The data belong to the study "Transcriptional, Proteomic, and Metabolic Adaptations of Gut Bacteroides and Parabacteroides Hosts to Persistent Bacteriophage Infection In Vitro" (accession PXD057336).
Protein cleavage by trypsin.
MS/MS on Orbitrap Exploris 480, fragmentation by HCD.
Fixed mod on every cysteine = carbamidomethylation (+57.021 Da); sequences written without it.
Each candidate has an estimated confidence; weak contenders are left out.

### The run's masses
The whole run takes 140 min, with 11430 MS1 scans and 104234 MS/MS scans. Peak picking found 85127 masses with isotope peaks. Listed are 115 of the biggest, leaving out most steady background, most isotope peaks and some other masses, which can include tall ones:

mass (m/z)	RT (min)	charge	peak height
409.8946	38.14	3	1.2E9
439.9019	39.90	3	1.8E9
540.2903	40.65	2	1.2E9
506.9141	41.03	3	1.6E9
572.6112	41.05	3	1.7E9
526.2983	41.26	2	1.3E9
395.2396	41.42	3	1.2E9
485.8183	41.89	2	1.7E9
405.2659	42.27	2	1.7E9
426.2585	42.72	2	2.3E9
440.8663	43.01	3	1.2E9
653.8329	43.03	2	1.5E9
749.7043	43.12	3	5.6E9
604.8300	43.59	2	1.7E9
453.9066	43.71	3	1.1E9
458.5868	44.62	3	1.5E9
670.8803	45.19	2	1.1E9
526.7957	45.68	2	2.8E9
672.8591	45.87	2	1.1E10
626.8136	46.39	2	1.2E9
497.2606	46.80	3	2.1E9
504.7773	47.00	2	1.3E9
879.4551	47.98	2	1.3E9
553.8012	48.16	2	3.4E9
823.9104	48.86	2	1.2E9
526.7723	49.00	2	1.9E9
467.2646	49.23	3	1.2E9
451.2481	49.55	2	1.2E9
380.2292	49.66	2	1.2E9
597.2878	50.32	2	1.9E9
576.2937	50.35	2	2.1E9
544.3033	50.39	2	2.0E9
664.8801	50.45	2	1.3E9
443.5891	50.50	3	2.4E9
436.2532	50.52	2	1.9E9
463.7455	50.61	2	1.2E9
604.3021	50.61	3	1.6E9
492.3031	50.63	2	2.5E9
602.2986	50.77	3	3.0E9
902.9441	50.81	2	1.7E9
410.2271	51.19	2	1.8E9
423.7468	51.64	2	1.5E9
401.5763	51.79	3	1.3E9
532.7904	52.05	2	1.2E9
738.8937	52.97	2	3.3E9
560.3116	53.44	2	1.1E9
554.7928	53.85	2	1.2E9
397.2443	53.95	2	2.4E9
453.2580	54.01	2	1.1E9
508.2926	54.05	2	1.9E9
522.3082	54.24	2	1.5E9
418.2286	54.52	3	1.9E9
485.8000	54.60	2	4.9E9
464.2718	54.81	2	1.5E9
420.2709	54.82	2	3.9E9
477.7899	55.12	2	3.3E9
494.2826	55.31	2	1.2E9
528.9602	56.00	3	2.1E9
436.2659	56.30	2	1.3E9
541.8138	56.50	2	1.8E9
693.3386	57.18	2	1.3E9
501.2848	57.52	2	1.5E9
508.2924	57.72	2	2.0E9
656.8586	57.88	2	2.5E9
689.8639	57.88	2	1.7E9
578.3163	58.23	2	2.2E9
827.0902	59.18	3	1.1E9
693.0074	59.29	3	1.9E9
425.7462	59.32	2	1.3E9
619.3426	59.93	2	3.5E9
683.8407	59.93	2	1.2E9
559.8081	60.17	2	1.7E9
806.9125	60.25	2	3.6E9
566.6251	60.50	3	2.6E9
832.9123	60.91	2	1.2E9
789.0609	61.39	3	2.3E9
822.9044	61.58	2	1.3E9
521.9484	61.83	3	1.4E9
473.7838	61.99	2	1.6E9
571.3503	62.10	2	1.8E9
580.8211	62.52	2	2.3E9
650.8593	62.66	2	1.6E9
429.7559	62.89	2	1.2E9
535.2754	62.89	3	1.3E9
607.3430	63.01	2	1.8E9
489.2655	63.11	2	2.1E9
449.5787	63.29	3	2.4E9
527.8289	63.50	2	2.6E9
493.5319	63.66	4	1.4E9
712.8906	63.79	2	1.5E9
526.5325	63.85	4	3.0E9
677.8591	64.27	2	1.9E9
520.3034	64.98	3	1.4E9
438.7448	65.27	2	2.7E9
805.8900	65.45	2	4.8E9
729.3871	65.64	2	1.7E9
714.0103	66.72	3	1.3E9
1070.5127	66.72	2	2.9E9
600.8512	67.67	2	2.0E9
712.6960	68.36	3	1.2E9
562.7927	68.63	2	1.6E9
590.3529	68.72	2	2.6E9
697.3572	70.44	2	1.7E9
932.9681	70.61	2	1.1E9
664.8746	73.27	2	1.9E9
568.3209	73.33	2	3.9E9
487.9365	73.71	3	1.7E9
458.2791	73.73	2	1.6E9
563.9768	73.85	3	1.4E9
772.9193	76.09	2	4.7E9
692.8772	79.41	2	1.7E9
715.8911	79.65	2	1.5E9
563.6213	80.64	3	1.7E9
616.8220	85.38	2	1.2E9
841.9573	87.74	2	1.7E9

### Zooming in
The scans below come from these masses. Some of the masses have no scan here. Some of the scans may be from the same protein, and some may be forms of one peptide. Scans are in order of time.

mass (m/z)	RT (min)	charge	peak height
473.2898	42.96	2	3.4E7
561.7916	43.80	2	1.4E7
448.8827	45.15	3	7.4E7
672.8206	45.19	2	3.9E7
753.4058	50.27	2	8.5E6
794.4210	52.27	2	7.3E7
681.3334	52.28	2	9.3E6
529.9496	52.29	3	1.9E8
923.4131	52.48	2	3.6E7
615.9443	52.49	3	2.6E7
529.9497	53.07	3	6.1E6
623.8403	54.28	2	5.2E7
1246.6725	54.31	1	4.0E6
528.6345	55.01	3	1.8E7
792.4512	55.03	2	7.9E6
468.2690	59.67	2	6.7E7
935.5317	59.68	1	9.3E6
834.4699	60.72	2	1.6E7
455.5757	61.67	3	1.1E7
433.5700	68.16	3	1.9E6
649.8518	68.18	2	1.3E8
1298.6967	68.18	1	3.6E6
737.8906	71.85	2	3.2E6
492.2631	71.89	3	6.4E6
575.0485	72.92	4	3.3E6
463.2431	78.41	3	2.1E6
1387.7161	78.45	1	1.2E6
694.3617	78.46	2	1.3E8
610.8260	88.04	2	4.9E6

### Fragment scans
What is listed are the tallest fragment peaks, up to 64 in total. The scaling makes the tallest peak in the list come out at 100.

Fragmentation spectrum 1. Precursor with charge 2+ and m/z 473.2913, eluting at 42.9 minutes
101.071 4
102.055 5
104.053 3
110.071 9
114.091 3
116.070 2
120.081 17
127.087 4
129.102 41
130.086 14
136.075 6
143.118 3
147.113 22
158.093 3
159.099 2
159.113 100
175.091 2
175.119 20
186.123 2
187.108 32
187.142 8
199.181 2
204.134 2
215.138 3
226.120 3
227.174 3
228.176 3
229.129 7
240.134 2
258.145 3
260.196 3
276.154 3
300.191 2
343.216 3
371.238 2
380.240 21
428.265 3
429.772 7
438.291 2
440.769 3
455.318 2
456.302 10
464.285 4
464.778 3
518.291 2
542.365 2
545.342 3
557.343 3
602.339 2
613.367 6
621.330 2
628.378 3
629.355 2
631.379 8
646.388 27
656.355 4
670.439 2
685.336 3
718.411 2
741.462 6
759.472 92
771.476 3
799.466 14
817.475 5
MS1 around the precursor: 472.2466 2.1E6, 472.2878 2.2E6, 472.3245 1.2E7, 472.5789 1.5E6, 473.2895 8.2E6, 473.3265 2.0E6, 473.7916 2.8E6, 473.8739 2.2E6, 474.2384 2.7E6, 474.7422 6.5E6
Explained peaks: y1 +K 147.113; y2 +E 276.154; y4 +RL 545.342; y5 +T 646.388; y6 +L 759.472; y6^2 380.240; y7^2 +V 429.772; b2 +SV 187.108; b3 +L 300.191; b5 +TR 557.343; b7 +LE 799.466; y1-H2O 129.102; y1-NH3 130.086; y2-H2O 258.145; y5-H2O 628.378; y6-H2O 741.462; y6-H2O^2 371.238; a2 159.113; a7 771.476; parent-H2O^2 464.285; parent-NH3^2 464.778; int(LT) 215.138; immonium E 102.055
Best hit: SVLTRLEK, high, 99%
Source protein: Glucosamine-6-phosphate deaminase (DWZ95_07030, A0A3E4KU19, Bacteroides intestinalis)

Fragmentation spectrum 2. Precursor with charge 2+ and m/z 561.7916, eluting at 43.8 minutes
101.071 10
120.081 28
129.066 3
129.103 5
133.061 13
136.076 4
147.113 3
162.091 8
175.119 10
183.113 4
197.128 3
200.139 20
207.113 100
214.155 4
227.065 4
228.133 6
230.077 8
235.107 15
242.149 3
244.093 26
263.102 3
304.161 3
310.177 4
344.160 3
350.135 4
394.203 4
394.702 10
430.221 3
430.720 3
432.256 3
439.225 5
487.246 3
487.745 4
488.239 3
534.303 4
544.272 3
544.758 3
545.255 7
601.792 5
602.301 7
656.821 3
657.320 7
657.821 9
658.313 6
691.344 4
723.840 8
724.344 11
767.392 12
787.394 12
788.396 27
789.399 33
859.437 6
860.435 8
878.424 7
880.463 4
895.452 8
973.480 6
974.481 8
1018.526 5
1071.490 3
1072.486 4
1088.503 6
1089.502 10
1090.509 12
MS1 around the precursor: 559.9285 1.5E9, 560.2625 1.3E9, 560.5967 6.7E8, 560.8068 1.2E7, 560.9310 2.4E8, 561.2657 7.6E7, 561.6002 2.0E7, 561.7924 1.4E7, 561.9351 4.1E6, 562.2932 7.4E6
Explained peaks: y1 +K 147.113; y2 +Y 310.177; y7 767.392; y8 +Q 895.452; b2 +NL 228.133; y1-H2O 129.103; y8-NH3 878.424; y8-H2O^2 439.225; a2 200.139; immonium Q 101.071; immonium Y 136.076
Best hit: NLQGAETVYK, fairly high, 90%
Source protein: Cellulose-binding Sde182 nucleoside hydrolase-like domain-containing protein (BILFYP9_03754, A0A6N2WSY7, Bacteroides intestinalis)

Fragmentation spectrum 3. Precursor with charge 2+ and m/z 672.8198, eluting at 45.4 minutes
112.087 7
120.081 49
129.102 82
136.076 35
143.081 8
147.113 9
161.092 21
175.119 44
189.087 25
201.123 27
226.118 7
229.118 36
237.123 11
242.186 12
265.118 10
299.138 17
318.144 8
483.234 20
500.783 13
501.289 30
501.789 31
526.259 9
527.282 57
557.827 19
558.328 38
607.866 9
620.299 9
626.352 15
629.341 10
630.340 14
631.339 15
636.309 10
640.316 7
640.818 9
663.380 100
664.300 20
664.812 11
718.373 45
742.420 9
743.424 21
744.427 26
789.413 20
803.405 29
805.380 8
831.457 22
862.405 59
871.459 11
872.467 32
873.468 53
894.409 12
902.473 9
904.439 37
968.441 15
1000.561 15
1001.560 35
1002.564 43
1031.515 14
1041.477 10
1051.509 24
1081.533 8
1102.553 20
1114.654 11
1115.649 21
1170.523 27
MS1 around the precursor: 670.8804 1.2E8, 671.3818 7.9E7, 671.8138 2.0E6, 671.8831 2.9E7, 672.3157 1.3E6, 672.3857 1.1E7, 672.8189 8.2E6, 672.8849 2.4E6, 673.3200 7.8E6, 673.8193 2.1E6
Explained peaks: y1 +R 175.119; y5 636.309; y7 +PE 862.405; b3 +YYR 483.234; b7 894.409; b8 +F 1041.477; b9 +E 1170.523; a2 299.138; parent-NH3^2 664.300; immonium R-NH3 112.087; immonium F 120.081; immonium Y 136.076
Best hit: YYRPENAFER, high, 99%
Source protein: Glucosamine-6-phosphate deaminase (DWZ95_07030, A0A3E4KU19, Bacteroides intestinalis)
Probable co-eluting peptide: NKAEVPEGTFPR (2+), giving y7 803.405; y8 902.473; y9 1031.515; y10 1102.553

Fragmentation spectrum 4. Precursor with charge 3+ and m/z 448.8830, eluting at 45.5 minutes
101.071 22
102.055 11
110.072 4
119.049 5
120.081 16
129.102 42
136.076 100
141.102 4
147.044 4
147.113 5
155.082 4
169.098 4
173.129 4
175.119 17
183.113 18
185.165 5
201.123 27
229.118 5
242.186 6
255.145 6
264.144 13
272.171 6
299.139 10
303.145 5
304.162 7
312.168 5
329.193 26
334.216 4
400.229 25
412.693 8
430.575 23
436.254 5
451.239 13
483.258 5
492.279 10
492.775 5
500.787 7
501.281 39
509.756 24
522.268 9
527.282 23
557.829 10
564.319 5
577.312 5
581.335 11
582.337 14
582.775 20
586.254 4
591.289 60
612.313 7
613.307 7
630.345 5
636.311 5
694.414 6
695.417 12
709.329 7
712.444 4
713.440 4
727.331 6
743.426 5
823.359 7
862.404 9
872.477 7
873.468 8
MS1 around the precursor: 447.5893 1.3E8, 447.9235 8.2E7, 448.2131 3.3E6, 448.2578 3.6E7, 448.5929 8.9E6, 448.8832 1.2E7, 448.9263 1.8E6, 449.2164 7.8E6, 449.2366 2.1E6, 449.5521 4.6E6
Same neutral mass as scan 3, in a different charge state and at about the same time. Recurring here: scan 3's y1, y5 and y7.
Explained peaks: y1 +R 175.119; y2 +E 304.162; y4 +AF 522.268; y5 +N 636.311; y7 +PE 862.404; y8^2 +R 509.756; y9^2 +Y 591.289; b5 709.329; y9-NH3^2 582.775; a2 299.139; immonium E 102.055; immonium F 120.081; immonium Y 136.076
Best hit: YYRPENAFER, high, 99%
Source protein: Glucosamine-6-phosphate deaminase (DWZ95_07030, A0A3E4KU19, Bacteroides intestinalis)

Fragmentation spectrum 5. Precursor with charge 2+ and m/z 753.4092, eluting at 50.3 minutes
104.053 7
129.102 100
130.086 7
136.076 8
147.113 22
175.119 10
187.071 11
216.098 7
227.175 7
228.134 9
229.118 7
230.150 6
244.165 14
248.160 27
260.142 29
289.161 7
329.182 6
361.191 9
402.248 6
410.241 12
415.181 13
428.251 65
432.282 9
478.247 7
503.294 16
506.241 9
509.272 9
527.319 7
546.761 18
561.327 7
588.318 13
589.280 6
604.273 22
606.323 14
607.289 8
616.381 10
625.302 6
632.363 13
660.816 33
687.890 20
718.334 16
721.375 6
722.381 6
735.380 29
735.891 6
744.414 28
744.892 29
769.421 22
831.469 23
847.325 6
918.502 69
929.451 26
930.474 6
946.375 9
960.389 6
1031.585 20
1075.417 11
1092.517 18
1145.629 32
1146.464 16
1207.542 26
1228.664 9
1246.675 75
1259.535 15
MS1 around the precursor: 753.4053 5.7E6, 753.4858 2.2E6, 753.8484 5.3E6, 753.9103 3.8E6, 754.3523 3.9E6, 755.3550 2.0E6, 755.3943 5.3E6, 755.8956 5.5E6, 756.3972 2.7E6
Explained peaks: y1 +R 175.119; y2 +N 289.161; y3 +L 402.248; y4 +T 503.294; y5 +I 616.381; y7 +SQ 831.469; y8 +S 918.502; y9 +L 1031.585; y10 +N 1145.629; y11 +T 1246.675; y12^2 +K 687.890; b2 +MK 260.142; b3 +T 361.191; b5 +NL 588.318; y11-H2O 1228.664; parent-NH3^2 744.892; int(TNL) 329.182; immonium M 104.053
Best hit: MKTNLSSQITLNR, high, 99%
Source protein: Glucosamine-6-phosphate deaminase (DWZ95_07030, A0A3E4KU19, Bacteroides intestinalis)
Probable co-eluting peptide: ADIDYCHAEALTK (2+), giving y1 147.113; b2 187.071; y2 248.160; b4 415.181; y4 432.282; y5 561.327; y6 632.363; y7 769.421; y8 929.451; b8 946.375; b9 1075.417; y9 1092.517; y10 1207.542; b11 1259.535

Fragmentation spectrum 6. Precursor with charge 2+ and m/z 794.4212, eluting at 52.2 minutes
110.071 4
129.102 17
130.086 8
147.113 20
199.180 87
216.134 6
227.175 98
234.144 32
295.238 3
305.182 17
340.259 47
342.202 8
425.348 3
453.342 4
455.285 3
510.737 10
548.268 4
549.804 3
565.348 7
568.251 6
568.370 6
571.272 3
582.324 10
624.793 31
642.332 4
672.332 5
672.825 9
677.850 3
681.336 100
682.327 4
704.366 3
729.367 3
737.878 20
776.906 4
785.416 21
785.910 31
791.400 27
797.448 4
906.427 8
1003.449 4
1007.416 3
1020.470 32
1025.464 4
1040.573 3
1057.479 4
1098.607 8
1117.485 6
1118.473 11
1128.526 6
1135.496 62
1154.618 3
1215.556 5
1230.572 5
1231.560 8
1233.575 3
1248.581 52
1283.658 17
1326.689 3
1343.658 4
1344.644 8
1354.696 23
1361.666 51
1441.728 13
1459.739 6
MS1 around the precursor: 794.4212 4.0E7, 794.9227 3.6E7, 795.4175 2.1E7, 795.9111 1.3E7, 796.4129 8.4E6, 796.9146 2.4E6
Explained peaks: y1 +K 147.113; y2 +S 234.144; y3 +A 305.182; y5 +NE 548.268; y6 +R 704.366; y7 +S 791.400; y8 +D 906.427; y9 +N 1020.470; y9^2 510.737; y10 +D 1135.496; y10^2 568.251; y11 +L 1248.581; y11^2 624.793; y12 +L 1361.666; y12^2 681.336; y13^2 +I 737.878; b2 +LI 227.175; b3 +L 340.259; b4 +L 453.342; b5 +D 568.370; b9 1040.573; b10 +N 1154.618; b11 +E 1283.658; b11^2 642.332; b12 +A 1354.696; b12^2 677.850; b13 +S 1441.728; y1-H2O 129.102; y1-NH3 130.086; y2-H2O 216.134; y9-NH3 1003.449; y10-H2O 1117.485; y10-NH3 1118.473; y11-H2O 1230.572; y11-NH3 1231.560; y12-H2O 1343.658; y12-NH3 1344.644; y12-H2O^2 672.332; y12-NH3^2 672.825; y13-NH3^2 729.367; a2 199.180; a4 425.348; parent-H2O^2 785.416; parent-NH3^2 785.910; int(LLD) 342.202; int(ILLD) 455.285
Best hit: LILLDNDSRNEASK, high, 99%
Source protein: Glucosamine-6-phosphate deaminase (DWZ95_07030, A0A3E4KU19, Bacteroides intestinalis)

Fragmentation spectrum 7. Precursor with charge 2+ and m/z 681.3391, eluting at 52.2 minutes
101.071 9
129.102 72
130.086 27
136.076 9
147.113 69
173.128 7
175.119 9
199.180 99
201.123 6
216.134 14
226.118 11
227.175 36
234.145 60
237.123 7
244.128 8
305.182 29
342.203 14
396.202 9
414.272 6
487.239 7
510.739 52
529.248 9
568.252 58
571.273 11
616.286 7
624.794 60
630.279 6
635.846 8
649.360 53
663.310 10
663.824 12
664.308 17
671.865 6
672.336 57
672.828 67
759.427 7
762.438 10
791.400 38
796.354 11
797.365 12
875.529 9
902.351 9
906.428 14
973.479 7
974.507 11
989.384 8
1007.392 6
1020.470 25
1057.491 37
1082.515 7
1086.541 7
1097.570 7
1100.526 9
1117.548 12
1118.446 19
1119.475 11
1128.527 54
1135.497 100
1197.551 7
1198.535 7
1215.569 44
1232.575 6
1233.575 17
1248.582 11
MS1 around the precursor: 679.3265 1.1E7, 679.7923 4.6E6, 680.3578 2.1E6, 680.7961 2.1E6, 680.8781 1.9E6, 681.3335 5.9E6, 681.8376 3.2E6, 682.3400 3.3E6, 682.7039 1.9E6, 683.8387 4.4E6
Compared with scan 6, this peptide measures about 226.16 Da lighter. The two peak together, so the shorter may have broken off the longer in the ion source. Recurring here: scan 6's y7, y8, y9, y9^2, y10, y10^2, y11 and y11^2. Shifted by that mass, divided by the ion's charge: scan 6's b5 to 342.203 (b3 here), b11 to 1057.491 (b9 here), b11^2 to 529.248 (b9^2 here), b12 to 1128.527 (b10 here), b13 to 1215.569 (b11 here).
Explained peaks: y1 +K 147.113; y2 +S 234.145; y3 +A 305.182; y7 791.400; y7^2 396.202; y8 +D 906.428; y9 +N 1020.470; y9^2 510.739; y10 +D 1135.497; y10^2 568.252; y11 +L 1248.582; y11^2 624.794; b2 +LL 227.175; b3 +D 342.203; b5 +ND 571.273; b9 1057.491; b9^2 529.248; b10 +A 1128.527; b11 +S 1215.569; y1-H2O 129.102; y1-NH3 130.086; y2-H2O 216.134; y11-NH3^2 616.286; b11-H2O 1197.551; b11-NH3 1198.535; a2 199.180; a10 1100.526; parent-H2O^2 672.336; parent-NH3^2 672.828
Best hit: LLDNDSRNEASK, high, 99%
Source protein: Glucosamine-6-phosphate deaminase (DWZ95_07030, A0A3E4KU19, Bacteroides intestinalis)

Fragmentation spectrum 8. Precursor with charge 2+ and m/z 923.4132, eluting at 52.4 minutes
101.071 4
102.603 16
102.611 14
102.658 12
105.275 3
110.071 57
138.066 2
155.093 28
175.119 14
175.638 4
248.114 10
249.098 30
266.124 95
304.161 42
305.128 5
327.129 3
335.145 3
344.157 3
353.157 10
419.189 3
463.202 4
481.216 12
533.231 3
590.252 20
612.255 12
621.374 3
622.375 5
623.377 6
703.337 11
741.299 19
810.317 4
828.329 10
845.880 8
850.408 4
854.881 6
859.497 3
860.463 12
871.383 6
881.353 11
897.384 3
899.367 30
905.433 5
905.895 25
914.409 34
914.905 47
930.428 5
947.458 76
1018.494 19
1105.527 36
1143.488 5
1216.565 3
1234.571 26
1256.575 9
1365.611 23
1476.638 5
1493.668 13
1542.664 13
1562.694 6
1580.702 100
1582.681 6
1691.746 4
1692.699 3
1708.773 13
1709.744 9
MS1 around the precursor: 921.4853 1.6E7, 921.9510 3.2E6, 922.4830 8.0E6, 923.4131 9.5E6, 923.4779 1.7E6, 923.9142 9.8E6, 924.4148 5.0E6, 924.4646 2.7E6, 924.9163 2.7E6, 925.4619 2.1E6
Explained peaks: y1 +R 175.119; y2 +E 304.161; y3 +D 419.189; y4 +N 533.231; y5 +G 590.252; y6 +L 703.337; y7 +F 850.408; y8 +P 947.458; y9 +A 1018.494; y10 +S 1105.527; y11 +E 1234.571; y12 +M 1365.611; y13 +Q 1493.668; y14 +S 1580.702; y15 +Q 1708.773; y15^2 854.881; b2 +HQ 266.124; b3 +S 353.157; b4 +Q 481.216; b5 +M 612.255; b6 +E 741.299; b7 +S 828.329; b8 +A 899.367; b10 +PF 1143.488; b11 +L 1256.575; b14 +GND 1542.664; y8-NH3 930.428; y11-H2O 1216.565; y13-NH3 1476.638; y14-H2O 1562.694; y15-NH3 1691.746; y15-H2O^2 845.880; b2-H2O 248.114; b2-NH3 249.098; b3-H2O 335.145; b4-H2O 463.202; b7-H2O 810.317; b8-H2O 881.353; parent-H2O^2 914.409; parent-NH3^2 914.905; int(QSQ) 344.157; immonium Q 101.071; immonium H 110.071
Best hit: HQSQMESAPFLGNDER, high, 99%
Source protein: Glucosamine-6-phosphate deaminase (DWZ95_07030, A0A3E4KU19, Bacteroides intestinalis)

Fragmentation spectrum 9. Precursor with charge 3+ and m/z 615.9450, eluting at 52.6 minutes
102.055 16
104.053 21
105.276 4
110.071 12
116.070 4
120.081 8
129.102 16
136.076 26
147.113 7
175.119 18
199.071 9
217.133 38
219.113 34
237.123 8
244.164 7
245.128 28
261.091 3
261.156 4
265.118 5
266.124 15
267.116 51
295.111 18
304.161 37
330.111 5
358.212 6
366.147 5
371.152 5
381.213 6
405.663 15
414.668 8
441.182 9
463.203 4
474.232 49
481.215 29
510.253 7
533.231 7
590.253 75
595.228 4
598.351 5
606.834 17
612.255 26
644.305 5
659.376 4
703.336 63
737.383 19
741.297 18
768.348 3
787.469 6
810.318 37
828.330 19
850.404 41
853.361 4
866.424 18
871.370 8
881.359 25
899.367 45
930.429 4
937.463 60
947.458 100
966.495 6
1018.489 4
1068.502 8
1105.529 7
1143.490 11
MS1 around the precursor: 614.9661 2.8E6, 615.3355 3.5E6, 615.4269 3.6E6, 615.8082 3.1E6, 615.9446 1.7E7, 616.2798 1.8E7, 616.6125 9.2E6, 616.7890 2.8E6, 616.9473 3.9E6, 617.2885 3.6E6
Same neutral mass as scan 8, at another charge and at about the same time. Shared peaks include scan 8's y2, y4, y5, y6, y7, y8, y9 and y10.
Explained peaks: y1 +R 175.119; y2 +E 304.161; y4 +ND 533.231; y4^2 267.116; y5 +G 590.253; y6 +L 703.336; y7 +F 850.404; y8 +P 947.458; y8^2 474.232; y9 +A 1018.489; y10 +S 1105.529; b2 +HQ 266.124; b4 +SQ 481.215; b5 +M 612.255; b6 +E 741.297; b6^2 371.152; b7 +S 828.330; b7^2 414.668; b8 +A 899.367; b10 +PF 1143.490; y8-NH3 930.429; b4-H2O 463.203; b5-NH3 595.228; b7-H2O 810.318; b7-H2O^2 405.663; b8-H2O 881.359; b8-H2O^2 441.182; a8 871.370; int(PF-CO) 217.133; int(PF) 245.128; int(ME) 261.091; int(PFL) 358.212; int(PFLGND) 644.305; immonium E 102.055; immonium M 104.053; immonium H 110.071; immonium F 120.081
Best hit: HQSQMESAPFLGNDER, high, 99%
Source protein: Glucosamine-6-phosphate deaminase (DWZ95_07030, A0A3E4KU19, Bacteroides intestinalis)
Probable co-eluting peptide: YMAEGAVEYAK (2+), giving y1 147.113; b2 295.111; b3 366.147; y3 381.213; y4 510.253; y7 737.383; y8 866.424; y9 937.463; y10 1068.502

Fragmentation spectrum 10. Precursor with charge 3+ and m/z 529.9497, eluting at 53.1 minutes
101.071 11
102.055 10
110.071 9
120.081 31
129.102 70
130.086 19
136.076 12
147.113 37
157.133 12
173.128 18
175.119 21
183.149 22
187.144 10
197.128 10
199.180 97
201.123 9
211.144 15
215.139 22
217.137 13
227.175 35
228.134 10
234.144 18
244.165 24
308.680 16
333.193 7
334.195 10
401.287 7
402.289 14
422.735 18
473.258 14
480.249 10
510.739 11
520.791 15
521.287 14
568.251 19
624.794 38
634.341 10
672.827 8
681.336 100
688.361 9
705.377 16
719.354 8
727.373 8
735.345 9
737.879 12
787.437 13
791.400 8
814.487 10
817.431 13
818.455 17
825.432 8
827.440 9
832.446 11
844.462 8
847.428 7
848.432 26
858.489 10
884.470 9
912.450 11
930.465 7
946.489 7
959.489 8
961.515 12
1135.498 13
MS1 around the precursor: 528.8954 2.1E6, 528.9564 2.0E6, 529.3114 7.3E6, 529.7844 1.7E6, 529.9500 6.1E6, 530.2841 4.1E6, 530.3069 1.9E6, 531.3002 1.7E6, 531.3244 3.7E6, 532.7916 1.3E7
The same neutral mass as scan 6, in a different charge state. The peaks in common include scan 6's y2, y7, y9^2, y10, y10^2, y11^2, y12^2 and y13^2.
Explained peaks: y1 +K 147.113; y2 +S 234.144; y7 791.400; y9^2 +ND 510.739; y10 +D 1135.498; y10^2 568.251; y11^2 +L 624.794; y12^2 +L 681.336; y13^2 +I 737.879; b2 +LI 227.175; b8 884.470; b9^2 +R 520.791; y1-H2O 129.102; y1-NH3 130.086; y12-NH3^2 672.827; a2 199.180; immonium E 102.055
Best hit: LILLDNDSRNEASK, high, 99%
Source protein: Glucosamine-6-phosphate deaminase (DWZ95_07030, A0A3E4KU19, Bacteroides intestinalis)

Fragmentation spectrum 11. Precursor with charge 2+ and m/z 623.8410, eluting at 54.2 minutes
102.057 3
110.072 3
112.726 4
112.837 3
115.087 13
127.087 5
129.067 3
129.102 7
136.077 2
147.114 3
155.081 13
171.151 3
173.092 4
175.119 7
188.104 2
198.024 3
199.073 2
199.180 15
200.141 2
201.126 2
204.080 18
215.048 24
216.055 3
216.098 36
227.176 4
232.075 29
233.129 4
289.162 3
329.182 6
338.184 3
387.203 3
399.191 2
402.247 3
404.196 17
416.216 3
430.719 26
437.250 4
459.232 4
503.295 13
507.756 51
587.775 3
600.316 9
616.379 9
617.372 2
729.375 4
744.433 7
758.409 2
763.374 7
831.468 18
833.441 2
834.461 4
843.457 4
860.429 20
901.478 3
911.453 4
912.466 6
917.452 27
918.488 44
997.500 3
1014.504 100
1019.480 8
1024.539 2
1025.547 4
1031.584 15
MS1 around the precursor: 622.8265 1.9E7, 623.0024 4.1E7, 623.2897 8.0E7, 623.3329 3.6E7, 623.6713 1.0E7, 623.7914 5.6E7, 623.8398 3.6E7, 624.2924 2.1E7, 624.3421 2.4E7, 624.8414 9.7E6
Against scan 5, this peptide measures about 259.14 Da lighter. Shared peaks include scan 5's y1, y2, y3, y4, y5, y7 and y9. Shifted by that mass: that scan's b5 to 329.182 (b3 here).
Explained peaks: y1 +R 175.119; y2 +N 289.162; y3 +L 402.247; y4 +T 503.295; y5 +I 616.379; y6 +Q 744.433; y7 +S 831.468; y9 +LS 1031.584; b2 +TN 216.098; b3 +L 329.182; b4 +S 416.216; y8-NH3 901.478; b2-NH3 199.073; b4-NH3 399.191; a2 188.104
Best hit: TNLSSQITLNR, high, 99%
Source protein: Glucosamine-6-phosphate deaminase (DWZ95_07030, A0A3E4KU19, Bacteroides intestinalis)

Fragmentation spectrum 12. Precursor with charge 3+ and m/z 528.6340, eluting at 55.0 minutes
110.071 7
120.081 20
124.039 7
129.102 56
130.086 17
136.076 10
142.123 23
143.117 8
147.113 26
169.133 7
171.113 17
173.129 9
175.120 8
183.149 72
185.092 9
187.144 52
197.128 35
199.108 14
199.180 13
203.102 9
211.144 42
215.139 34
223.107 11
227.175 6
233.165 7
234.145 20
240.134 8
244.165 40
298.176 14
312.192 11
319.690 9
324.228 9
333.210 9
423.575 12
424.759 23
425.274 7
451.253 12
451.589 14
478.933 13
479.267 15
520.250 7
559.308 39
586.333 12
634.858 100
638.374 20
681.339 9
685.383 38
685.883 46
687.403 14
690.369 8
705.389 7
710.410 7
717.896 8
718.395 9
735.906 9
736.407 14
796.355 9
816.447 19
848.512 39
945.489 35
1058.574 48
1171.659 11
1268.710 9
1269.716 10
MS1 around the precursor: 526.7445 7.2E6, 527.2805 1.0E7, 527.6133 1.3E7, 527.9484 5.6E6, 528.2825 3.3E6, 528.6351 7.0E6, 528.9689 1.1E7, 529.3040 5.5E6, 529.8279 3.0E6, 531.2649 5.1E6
Explained peaks: y1 +K 147.113; y2 +S 234.145; y3 +V 333.210; y5 +PE 559.308; y6 +K 687.403; y7 +E 816.447; y8 +E 945.489; y9 +L 1058.574; y10 +I 1171.659; y10^2 586.333; y11 +P 1268.710; y11^2 634.858; y11^3 423.575; y12^2 +T 685.383; y13^2 +T 735.906; b2 +IT 215.139; y1-H2O 129.102; y1-NH3 130.086; b2-H2O 197.128; b3-H2O 298.176; a2 187.144; int(TP-CO) 171.113; int(PI-CO) 183.149; int(TT-H2O) 185.092; int(TP) 199.108; int(IL-CO) 199.180; int(TT) 203.102; int(PI) 211.144; int(IL) 227.175; int(TPI) 312.192; int(PIL) 324.228; int(TPIL) 425.274; int(PILEEK) 710.410; y12^2+i 685.883; y13^2+i 736.407; y11+i 1269.716
Best hit: ITTPILEEKPEVSK, high, 99%
Source protein: Acetolactate synthase small subunit (ilvH, A0A6N2R8M5, Bacteroides intestinalis)

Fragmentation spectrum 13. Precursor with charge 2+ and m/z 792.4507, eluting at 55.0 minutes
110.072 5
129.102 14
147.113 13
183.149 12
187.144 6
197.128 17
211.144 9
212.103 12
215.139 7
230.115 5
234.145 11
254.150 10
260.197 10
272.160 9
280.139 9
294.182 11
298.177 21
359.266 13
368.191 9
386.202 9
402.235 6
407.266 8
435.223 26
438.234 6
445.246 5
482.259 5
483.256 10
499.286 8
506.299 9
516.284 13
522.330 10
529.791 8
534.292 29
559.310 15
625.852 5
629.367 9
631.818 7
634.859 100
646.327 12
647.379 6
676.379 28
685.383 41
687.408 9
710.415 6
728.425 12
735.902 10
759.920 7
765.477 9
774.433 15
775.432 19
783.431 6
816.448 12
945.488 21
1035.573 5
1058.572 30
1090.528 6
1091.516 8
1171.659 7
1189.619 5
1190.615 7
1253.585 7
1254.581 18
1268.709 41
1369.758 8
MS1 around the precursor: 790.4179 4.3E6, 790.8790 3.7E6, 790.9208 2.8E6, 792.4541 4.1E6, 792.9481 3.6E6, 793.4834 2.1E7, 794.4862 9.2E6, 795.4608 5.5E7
Same neutral mass as scan 12, in a different charge state and at about the same time. The peaks in common include scan 12's y7, y8, y9, y10, y11, y11^2, y12^2 and y13^2.
Explained peaks: y1 +K 147.113; y2 +S 234.145; y5 +PEV 559.310; y6 +K 687.408; y7 +E 816.448; y8 +E 945.488; y9 +L 1058.572; y9^2 529.791; y10 +I 1171.659; y11 +P 1268.709; y11^2 634.859; y12 +T 1369.758; y12^2 685.383; y13^2 +T 735.902; b2 +IT 215.139; y1-H2O 129.102; y11-H2O^2 625.852; y12-H2O^2 676.379; b2-H2O 197.128; b3-H2O 298.177; a2 187.144; int(PI-CO) 183.149; int(PI) 211.144
Best hit: ITTPILEEKPEVSK, high, 99%
Source protein: Acetolactate synthase small subunit (ilvH, A0A6N2R8M5, Bacteroides intestinalis)

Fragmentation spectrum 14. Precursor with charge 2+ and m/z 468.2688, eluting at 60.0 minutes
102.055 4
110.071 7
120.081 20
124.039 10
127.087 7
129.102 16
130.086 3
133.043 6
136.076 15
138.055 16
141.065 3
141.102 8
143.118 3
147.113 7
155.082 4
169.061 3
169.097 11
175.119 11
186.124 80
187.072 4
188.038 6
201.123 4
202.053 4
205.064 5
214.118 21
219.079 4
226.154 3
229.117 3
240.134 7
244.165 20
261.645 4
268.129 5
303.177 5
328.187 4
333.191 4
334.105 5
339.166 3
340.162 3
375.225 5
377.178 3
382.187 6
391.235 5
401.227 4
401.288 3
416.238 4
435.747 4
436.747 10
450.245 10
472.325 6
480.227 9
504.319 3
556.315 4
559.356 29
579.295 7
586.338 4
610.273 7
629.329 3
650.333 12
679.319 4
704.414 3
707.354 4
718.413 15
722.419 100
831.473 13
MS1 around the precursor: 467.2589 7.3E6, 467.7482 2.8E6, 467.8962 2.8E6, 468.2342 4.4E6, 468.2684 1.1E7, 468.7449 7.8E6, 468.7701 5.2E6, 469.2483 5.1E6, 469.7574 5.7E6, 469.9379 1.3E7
Explained peaks: y1 +R 175.119; y3 +LI 401.288; y4 +A 472.325; y5 +S 559.356; y6 +Y 722.419; b2 +NV 214.118; b3 +Y 377.178; y6-H2O 704.414; a2 186.124; immonium Y 136.076
Best hit: NVYSALIR, high, 99%
Source protein: Glucosamine-6-phosphate deaminase (DWZ95_07030, A0A3E4KU19, Bacteroides intestinalis)
Probable co-eluting peptide: AM(ox)DVLFPK (2+), giving y1 147.113; b2 219.079; y2 244.165; b3 334.105; y3 391.235; y4 504.319; y6 718.413

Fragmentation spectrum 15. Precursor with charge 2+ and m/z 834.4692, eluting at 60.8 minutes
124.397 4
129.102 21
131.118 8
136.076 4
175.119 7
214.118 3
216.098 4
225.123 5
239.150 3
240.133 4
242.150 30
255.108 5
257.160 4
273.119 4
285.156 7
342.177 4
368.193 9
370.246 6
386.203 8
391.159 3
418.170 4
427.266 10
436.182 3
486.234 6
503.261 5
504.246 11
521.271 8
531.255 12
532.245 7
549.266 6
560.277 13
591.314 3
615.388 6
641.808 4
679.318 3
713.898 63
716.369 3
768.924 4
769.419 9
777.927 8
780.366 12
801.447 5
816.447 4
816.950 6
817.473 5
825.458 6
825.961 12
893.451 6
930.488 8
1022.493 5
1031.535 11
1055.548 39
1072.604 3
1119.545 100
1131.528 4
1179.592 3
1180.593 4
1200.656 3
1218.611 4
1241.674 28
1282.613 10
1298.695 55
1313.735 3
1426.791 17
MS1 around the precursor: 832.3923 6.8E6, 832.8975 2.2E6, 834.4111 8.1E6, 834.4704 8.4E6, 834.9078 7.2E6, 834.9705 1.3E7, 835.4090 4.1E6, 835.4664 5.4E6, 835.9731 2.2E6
Explained peaks: y1 +R 175.119; y5 615.388; y7 +AD 801.447; y8 +E 930.488; y9 +T 1031.535; y11 +PL 1241.674; y12 +G 1298.695; y13 +K 1426.791; y13^2 713.898; y14^2 +Q 777.927; b2 +IQ 242.150; b3 +K 370.246; b4 +G 427.266; y2-NH3 257.160; y14-H2O^2 768.924; y14-NH3^2 769.419; b2-NH3 225.123; parent-H2O^2 825.458; parent-NH3^2 825.961
Best hit: IQKGPLTEADVEIVR, high, 99%
Source protein: Glucosamine-6-phosphate deaminase (DWZ95_07030, A0A3E4KU19, Bacteroides intestinalis)
Probable co-eluting peptide: LGNTYPEITQM(ox)QTR (2+), giving b3 285.156; b4 386.203; b5 549.266; y5 679.318; y6 780.366; y7 893.451; y8 1022.493; y9 1119.545; y10 1282.613

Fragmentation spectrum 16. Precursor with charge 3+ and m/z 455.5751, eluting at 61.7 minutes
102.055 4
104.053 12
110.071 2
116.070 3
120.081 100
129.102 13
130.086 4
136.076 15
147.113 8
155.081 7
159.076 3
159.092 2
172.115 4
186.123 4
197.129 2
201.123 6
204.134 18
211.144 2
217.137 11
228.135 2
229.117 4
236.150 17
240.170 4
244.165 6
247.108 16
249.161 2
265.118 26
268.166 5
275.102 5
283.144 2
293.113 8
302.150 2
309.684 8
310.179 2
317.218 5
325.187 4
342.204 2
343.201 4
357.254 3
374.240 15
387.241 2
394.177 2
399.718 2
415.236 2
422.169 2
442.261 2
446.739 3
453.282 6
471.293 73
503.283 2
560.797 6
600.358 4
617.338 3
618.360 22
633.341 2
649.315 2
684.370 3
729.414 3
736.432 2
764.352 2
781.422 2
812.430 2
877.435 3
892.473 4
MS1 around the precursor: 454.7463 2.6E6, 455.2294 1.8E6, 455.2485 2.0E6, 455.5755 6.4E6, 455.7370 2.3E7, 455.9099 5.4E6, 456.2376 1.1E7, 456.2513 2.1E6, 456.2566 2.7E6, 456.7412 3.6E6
Explained peaks: y1 +K 147.113; y2 +P 244.165; y6 729.414; y7 +Y 892.473; y7^2 446.739; y8^2 +L 503.283; y9^2 +D 560.797; y10^2 +I 617.338; y1-H2O 129.102; y1-NH3 130.086; a2 217.137; immonium E 102.055; immonium M 104.053; immonium Y 136.076
Best hit: MIDLYEKDLPK, high, 99%
Source protein: Cellulose-binding Sde182 nucleoside hydrolase-like domain-containing protein (BILFYP9_03754, A0A6N2WSY7, Bacteroides intestinalis)
Probable co-eluting peptide: EYFPGIGK (2+), giving y2 204.134; b2 293.113; y3 317.218; y4 374.240; y5 471.293; y6 618.360; y7 781.422

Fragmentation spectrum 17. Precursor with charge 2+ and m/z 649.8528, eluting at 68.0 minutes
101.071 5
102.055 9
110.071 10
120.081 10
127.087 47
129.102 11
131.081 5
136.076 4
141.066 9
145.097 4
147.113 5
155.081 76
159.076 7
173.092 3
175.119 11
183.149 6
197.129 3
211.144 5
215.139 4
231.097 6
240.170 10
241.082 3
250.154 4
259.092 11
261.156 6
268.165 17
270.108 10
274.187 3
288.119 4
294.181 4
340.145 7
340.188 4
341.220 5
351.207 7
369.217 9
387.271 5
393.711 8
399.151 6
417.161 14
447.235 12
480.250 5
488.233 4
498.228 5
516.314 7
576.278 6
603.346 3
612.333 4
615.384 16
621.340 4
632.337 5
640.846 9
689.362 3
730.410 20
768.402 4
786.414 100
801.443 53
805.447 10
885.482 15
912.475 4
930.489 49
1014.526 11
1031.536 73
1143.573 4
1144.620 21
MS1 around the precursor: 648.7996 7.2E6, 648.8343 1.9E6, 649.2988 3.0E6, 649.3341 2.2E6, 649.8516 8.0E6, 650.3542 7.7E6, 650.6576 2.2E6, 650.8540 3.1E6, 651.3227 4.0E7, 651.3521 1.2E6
Compared with scan 15, the neutral mass is about 369.23 Da lighter. Recurring here: that scan's y1, y5, y7, y8 and y9.
Explained peaks: y1 +R 175.119; y2 +V 274.187; y3 +I 387.271; y4 +E 516.314; y5 +V 615.384; y6 +D 730.410; y7 +A 801.443; y8 +E 930.489; y9 +T 1031.536; y10 +L 1144.620; y11^2 +P 621.340; b2 +GP 155.081; b3 +L 268.165; y8-H2O 912.475; y11-H2O^2 612.333; b3-H2O 250.154; b5-H2O 480.250; a2 127.087; a3 240.170; parent-H2O^2 640.846; int(PL-CO) 183.149; int(LT-H2O) 197.129; int(PL) 211.144; int(LT) 215.139; int(TE) 231.097; int(TEAD) 417.161; immonium E 102.055
Best hit: GPLTEADVEIVR, high, 99%
Source protein: Glucosamine-6-phosphate deaminase (DWZ95_07030, A0A3E4KU19, Bacteroides intestinalis)

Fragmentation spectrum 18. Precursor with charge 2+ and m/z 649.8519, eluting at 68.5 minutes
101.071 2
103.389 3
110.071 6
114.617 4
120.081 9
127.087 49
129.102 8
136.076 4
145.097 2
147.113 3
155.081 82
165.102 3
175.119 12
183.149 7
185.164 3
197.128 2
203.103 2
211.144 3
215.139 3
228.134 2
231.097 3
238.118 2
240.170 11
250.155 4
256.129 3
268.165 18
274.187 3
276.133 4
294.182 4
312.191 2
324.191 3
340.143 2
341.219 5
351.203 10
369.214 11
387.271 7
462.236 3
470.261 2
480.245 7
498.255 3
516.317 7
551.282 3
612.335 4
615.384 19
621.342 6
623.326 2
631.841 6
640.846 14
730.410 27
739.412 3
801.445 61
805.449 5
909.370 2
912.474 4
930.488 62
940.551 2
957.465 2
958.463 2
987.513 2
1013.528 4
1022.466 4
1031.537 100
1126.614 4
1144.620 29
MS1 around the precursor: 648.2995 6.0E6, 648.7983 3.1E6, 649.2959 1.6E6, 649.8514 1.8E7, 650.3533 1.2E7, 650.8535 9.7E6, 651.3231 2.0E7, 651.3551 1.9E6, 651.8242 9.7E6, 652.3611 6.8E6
The same precursor as scan 17 and at about the same time. Recurring here: scan 17's y4, y5, y6, y7, y8, y9, y10 and y11^2.
Explained peaks: y1 +R 175.119; y2 +V 274.187; y3 +I 387.271; y4 +E 516.317; y5 +V 615.384; y6 +D 730.410; y7 +A 801.445; y8 +E 930.488; y9 +T 1031.537; y10 +L 1144.620; y11^2 +P 621.342; b2 +GP 155.081; b3 +L 268.165; b4 +T 369.214; b5 +E 498.255; y8-H2O 912.474; y9-H2O 1013.528; y10-H2O 1126.614; y11-H2O^2 612.335; b3-H2O 250.155; b4-H2O 351.203; b5-H2O 480.245; b6-H2O 551.282; a2 127.087; a3 240.170; a4 341.219; a5 470.261; parent-H2O^2 640.846; int(PL-CO) 183.149; int(LT-H2O) 197.128; int(TE-CO) 203.103; int(PL) 211.144; int(LT) 215.139; int(TE) 231.097; int(PLT-H2O) 294.182; int(PLT) 312.191
Best hit: GPLTEADVEIVR, high, 99%
Source protein: Glucosamine-6-phosphate deaminase (DWZ95_07030, A0A3E4KU19, Bacteroides intestinalis)

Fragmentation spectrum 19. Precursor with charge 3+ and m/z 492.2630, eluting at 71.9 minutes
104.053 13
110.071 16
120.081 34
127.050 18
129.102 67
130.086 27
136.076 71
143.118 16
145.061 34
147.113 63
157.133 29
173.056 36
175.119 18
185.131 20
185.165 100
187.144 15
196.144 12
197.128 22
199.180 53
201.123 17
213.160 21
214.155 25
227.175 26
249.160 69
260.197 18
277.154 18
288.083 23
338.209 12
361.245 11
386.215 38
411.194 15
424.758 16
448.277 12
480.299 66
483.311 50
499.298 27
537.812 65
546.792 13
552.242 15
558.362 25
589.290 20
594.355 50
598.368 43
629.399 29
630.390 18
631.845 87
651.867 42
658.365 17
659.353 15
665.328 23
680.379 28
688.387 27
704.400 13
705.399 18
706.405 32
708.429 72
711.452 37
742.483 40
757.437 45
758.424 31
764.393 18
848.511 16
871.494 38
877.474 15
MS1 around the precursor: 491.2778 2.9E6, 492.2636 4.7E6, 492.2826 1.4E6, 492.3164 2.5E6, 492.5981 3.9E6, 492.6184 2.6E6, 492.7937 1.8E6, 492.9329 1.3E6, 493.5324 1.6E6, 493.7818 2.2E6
Explained peaks: y1 +K 147.113; y2 +I 260.197; y3 +T 361.245; y8^2 480.299; y9^2 +D 537.812; y10^2 +I 594.355; y11^2 +D 651.867; y12^2 +G 680.379; b2 +DG 173.056; b3 +D 288.083; y1-H2O 129.102; y1-NH3 130.086; a2 145.061
Best hit: DGDIDTRDILTIK, high, 99%
Source protein: Glucosamine-6-phosphate deaminase (DWZ95_07030, A0A3E4KU19, Bacteroides intestinalis)
Probable co-eluting peptide: VIGIDEHLVIPNR (3+), giving y1 175.119; b2 213.160; y3 386.215; y4 499.298; y5 598.368; y6 711.452; b7 764.393; y7 848.511; b8 877.474

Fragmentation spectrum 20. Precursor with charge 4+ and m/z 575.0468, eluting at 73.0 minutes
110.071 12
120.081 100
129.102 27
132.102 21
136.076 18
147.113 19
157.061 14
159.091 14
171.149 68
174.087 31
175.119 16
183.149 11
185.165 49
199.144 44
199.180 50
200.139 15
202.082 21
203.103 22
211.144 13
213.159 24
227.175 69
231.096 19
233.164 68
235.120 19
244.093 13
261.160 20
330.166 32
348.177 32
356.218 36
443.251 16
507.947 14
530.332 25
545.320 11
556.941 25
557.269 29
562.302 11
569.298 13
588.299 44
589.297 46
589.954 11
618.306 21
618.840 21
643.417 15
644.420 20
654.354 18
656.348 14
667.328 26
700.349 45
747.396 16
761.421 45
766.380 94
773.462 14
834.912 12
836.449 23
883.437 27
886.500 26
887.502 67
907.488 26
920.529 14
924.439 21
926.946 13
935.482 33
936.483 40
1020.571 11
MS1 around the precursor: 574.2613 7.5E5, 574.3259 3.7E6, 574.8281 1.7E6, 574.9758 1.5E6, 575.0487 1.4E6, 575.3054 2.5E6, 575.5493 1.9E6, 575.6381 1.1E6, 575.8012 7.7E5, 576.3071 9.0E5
Explained peaks: y1 +R 175.119; y10^2 545.320; y14^2 766.380; y15^2 +H 834.912; y15^3 556.941; y16^2 +P 883.437; y16^3 589.297; y17^2 +S 926.946; y17^3 618.306; y18^3 +F 667.328; y19^3 +V 700.349; b2 +VV 199.144; a2 171.149; immonium H 110.071; immonium F 120.081
Best hit: VVVFSPHPDDDVISMGGTIRR, fairly high, 90%
Source protein: Glucosamine-6-phosphate deaminase (DWZ95_07030, A0A3E4KU19, Bacteroides intestinalis)

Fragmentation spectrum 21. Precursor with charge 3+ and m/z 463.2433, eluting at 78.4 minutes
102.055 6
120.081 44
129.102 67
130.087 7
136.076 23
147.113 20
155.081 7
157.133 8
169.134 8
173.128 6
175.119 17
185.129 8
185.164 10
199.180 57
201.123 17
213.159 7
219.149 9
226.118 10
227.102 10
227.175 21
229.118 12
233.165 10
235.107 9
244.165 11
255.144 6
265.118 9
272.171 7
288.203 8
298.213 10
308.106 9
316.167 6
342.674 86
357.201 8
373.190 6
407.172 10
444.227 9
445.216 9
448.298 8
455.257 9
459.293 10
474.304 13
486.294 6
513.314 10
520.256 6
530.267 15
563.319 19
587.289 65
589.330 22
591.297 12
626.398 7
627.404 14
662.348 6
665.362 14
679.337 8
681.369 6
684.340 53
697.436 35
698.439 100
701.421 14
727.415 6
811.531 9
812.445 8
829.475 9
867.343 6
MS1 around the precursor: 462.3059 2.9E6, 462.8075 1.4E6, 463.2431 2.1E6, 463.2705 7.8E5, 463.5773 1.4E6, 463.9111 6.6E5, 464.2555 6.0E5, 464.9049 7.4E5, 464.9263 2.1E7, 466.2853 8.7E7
Explained peaks: y1 +R 175.119; y2 +P 272.171; y5 +GNS 530.267; y6 +G 587.289; y7 +P 684.340; y7^2 342.674; b2 +FC 308.106; b3 +V 407.172; b4 +L 520.256; b5 +A 591.297; y2-NH3 255.144; int(CVL) 373.190; int(CVLA) 444.227; immonium F 120.081
Best hit: FCVLALPGGNSPR, high, 99%
Source protein: Glucosamine-6-phosphate deaminase (DWZ95_07030, A0A3E4KU19, Bacteroides intestinalis)
Probable co-eluting peptide: IIAILQPR (2+), giving b2 227.175; b3 298.213; y4 513.314; y5 626.398; y6 697.436

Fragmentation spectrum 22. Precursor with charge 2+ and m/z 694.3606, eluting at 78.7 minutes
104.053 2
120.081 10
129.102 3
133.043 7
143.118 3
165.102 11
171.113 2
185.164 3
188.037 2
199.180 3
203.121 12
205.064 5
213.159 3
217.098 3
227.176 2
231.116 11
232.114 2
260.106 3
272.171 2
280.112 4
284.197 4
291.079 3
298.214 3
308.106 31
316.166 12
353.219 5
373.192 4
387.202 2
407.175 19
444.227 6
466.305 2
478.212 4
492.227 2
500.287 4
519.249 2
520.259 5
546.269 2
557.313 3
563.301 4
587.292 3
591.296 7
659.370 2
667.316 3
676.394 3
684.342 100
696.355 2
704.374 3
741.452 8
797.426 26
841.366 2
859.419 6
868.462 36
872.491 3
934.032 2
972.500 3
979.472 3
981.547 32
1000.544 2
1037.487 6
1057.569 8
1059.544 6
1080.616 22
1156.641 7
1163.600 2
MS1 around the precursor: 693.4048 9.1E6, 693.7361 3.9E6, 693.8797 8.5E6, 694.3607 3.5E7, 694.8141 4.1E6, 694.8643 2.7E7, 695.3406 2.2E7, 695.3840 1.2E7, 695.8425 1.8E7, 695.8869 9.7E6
The same neutral mass as scan 21, at another charge and at about the same time. Shared peaks include scan 21's b2, b3, b4, b5, y2, y6 and y7.
Explained peaks: y2 +PR 272.171; y6 587.292; y7 +P 684.342; y8 +L 797.426; y9 +A 868.462; y10 +L 981.547; y11 +V 1080.616; b2 +FC 308.106; b3 +V 407.175; b4 +L 520.259; b5 +A 591.296; b6 +L 704.374; y7-NH3 667.316; a2 280.112; a5 563.301; int(VL-CO) 185.164; int(VL) 213.159; int(CV) 260.106; int(VLA) 284.197; int(LAL) 298.214; int(CVL) 373.192; int(CVLA) 444.227; immonium F 120.081; immonium C(cam) 133.043
Best hit: FCVLALPGGNSPR, high, 99%
Source protein: Glucosamine-6-phosphate deaminase (DWZ95_07030, A0A3E4KU19, Bacteroides intestinalis)

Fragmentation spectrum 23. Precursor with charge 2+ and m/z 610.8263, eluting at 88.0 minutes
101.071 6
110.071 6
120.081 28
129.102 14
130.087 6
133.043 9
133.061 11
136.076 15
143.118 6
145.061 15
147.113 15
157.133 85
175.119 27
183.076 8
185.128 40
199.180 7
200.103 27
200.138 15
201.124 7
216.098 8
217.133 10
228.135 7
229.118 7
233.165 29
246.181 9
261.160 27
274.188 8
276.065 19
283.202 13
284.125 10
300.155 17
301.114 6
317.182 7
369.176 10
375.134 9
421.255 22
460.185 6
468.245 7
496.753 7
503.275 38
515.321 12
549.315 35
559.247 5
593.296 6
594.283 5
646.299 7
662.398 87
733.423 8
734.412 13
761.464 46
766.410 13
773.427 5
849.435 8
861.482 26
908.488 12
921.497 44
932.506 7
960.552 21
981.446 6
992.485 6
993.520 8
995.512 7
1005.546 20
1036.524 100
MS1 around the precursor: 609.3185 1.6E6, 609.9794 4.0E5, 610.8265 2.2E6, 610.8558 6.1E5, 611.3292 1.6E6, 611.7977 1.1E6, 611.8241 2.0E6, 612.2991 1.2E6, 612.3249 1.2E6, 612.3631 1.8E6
Explained peaks: y1 +R 175.119; y2 +V 274.188; y3 +F 421.255; y4 +Q 549.315; y5 +L 662.398; y6 +V 761.464; y7 +C 921.497; y8 +D 1036.524; b2 +AL 185.128; b3 +D 300.155; b4 +C 460.185; a2 157.133; int(LD-CO) 201.124; int(LD) 229.118; int(DC) 276.065; int(DCV) 375.134; immonium Q 101.071; immonium F 120.081; immonium C(cam) 133.043
Best hit: ALDCVLQFVR, high, 99%
Source protein: Acetolactate synthase small subunit (ilvH, A0A6N2R8M5, Bacteroides intestinalis)
Probable co-eluting peptide: IFVGAAFPATVK (2+), giving y1 147.113; y2 246.181; b2 261.160; y5 515.321; y7 733.423; y9 861.482; y10 960.552

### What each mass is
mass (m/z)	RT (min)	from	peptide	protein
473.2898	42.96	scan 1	SVLTRLEK	Glucosamine-6-phosphate deaminase (A0A3E4KU19)
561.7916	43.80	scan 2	NLQGAETVYK	Cellulose-binding Sde182 nucleoside hydrolase-like domain-containing protein (A0A6N2WSY7)
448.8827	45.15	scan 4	YYRPENAFER	Glucosamine-6-phosphate deaminase (A0A3E4KU19)
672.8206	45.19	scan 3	YYRPENAFER	Glucosamine-6-phosphate deaminase (A0A3E4KU19)
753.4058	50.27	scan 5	MKTNLSSQITLNR	Glucosamine-6-phosphate deaminase (A0A3E4KU19)
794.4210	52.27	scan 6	LILLDNDSRNEASK	Glucosamine-6-phosphate deaminase (A0A3E4KU19)
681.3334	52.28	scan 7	LLDNDSRNEASK	Glucosamine-6-phosphate deaminase (A0A3E4KU19)
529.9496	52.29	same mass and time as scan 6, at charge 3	LILLDNDSRNEASK	Glucosamine-6-phosphate deaminase (A0A3E4KU19)
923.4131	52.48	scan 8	HQSQMESAPFLGNDER	Glucosamine-6-phosphate deaminase (A0A3E4KU19)
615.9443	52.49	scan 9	HQSQMESAPFLGNDER	Glucosamine-6-phosphate deaminase (A0A3E4KU19)
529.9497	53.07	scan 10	LILLDNDSRNEASK	Glucosamine-6-phosphate deaminase (A0A3E4KU19)
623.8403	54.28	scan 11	TNLSSQITLNR	Glucosamine-6-phosphate deaminase (A0A3E4KU19)
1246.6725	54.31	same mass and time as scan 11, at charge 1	TNLSSQITLNR	Glucosamine-6-phosphate deaminase (A0A3E4KU19)
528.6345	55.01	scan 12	ITTPILEEKPEVSK	ilvH
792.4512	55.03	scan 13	ITTPILEEKPEVSK	ilvH
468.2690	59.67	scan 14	NVYSALIR	Glucosamine-6-phosphate deaminase (A0A3E4KU19)
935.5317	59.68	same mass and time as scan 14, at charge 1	NVYSALIR	Glucosamine-6-phosphate deaminase (A0A3E4KU19)
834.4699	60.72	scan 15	IQKGPLTEADVEIVR	Glucosamine-6-phosphate deaminase (A0A3E4KU19)
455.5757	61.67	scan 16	MIDLYEKDLPK	Cellulose-binding Sde182 nucleoside hydrolase-like domain-containing protein (A0A6N2WSY7)
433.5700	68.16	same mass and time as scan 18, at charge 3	GPLTEADVEIVR	Glucosamine-6-phosphate deaminase (A0A3E4KU19)
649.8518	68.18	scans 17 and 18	GPLTEADVEIVR	Glucosamine-6-phosphate deaminase (A0A3E4KU19)
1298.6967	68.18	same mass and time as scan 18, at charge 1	GPLTEADVEIVR	Glucosamine-6-phosphate deaminase (A0A3E4KU19)
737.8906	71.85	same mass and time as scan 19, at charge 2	DGDIDTRDILTIK	Glucosamine-6-phosphate deaminase (A0A3E4KU19)
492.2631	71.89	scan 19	DGDIDTRDILTIK	Glucosamine-6-phosphate deaminase (A0A3E4KU19)
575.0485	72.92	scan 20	VVVFSPHPDDDVISMGGTIRR	Glucosamine-6-phosphate deaminase (A0A3E4KU19)
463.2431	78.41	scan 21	FCVLALPGGNSPR	Glucosamine-6-phosphate deaminase (A0A3E4KU19)
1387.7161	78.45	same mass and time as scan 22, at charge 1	FCVLALPGGNSPR	Glucosamine-6-phosphate deaminase (A0A3E4KU19)
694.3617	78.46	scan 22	FCVLALPGGNSPR	Glucosamine-6-phosphate deaminase (A0A3E4KU19)
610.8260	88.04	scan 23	ALDCVLQFVR	ilvH

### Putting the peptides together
- Scans 1, 3, 4, 5, 6, 7, 8, 9, 10, 11, 14, 15, 17, 18, 19, 20, 21 and 22: 13 peptides of Glucosamine-6-phosphate deaminase (DWZ95_07030, A0A3E4KU19, Bacteroides intestinalis). These scans cover residues 1-13, 18-35, 68-88, 195-208, 380-400, 463-475, 510-524 and 611-626 of its 663 residues.
- Scans 2 and 16: 2 peptides of Cellulose-binding Sde182 nucleoside hydrolase-like domain-containing protein (BILFYP9_03754, A0A6N2WSY7, Bacteroides intestinalis). These scans cover residues 78-88 and 399-408 of its 426 residues.
- Scans 12, 13 and 23: 2 peptides of Acetolactate synthase small subunit (ilvH, A0A6N2R8M5, Bacteroides intestinalis). These scans cover residues 94-107 and 144-153 of its 189 residues.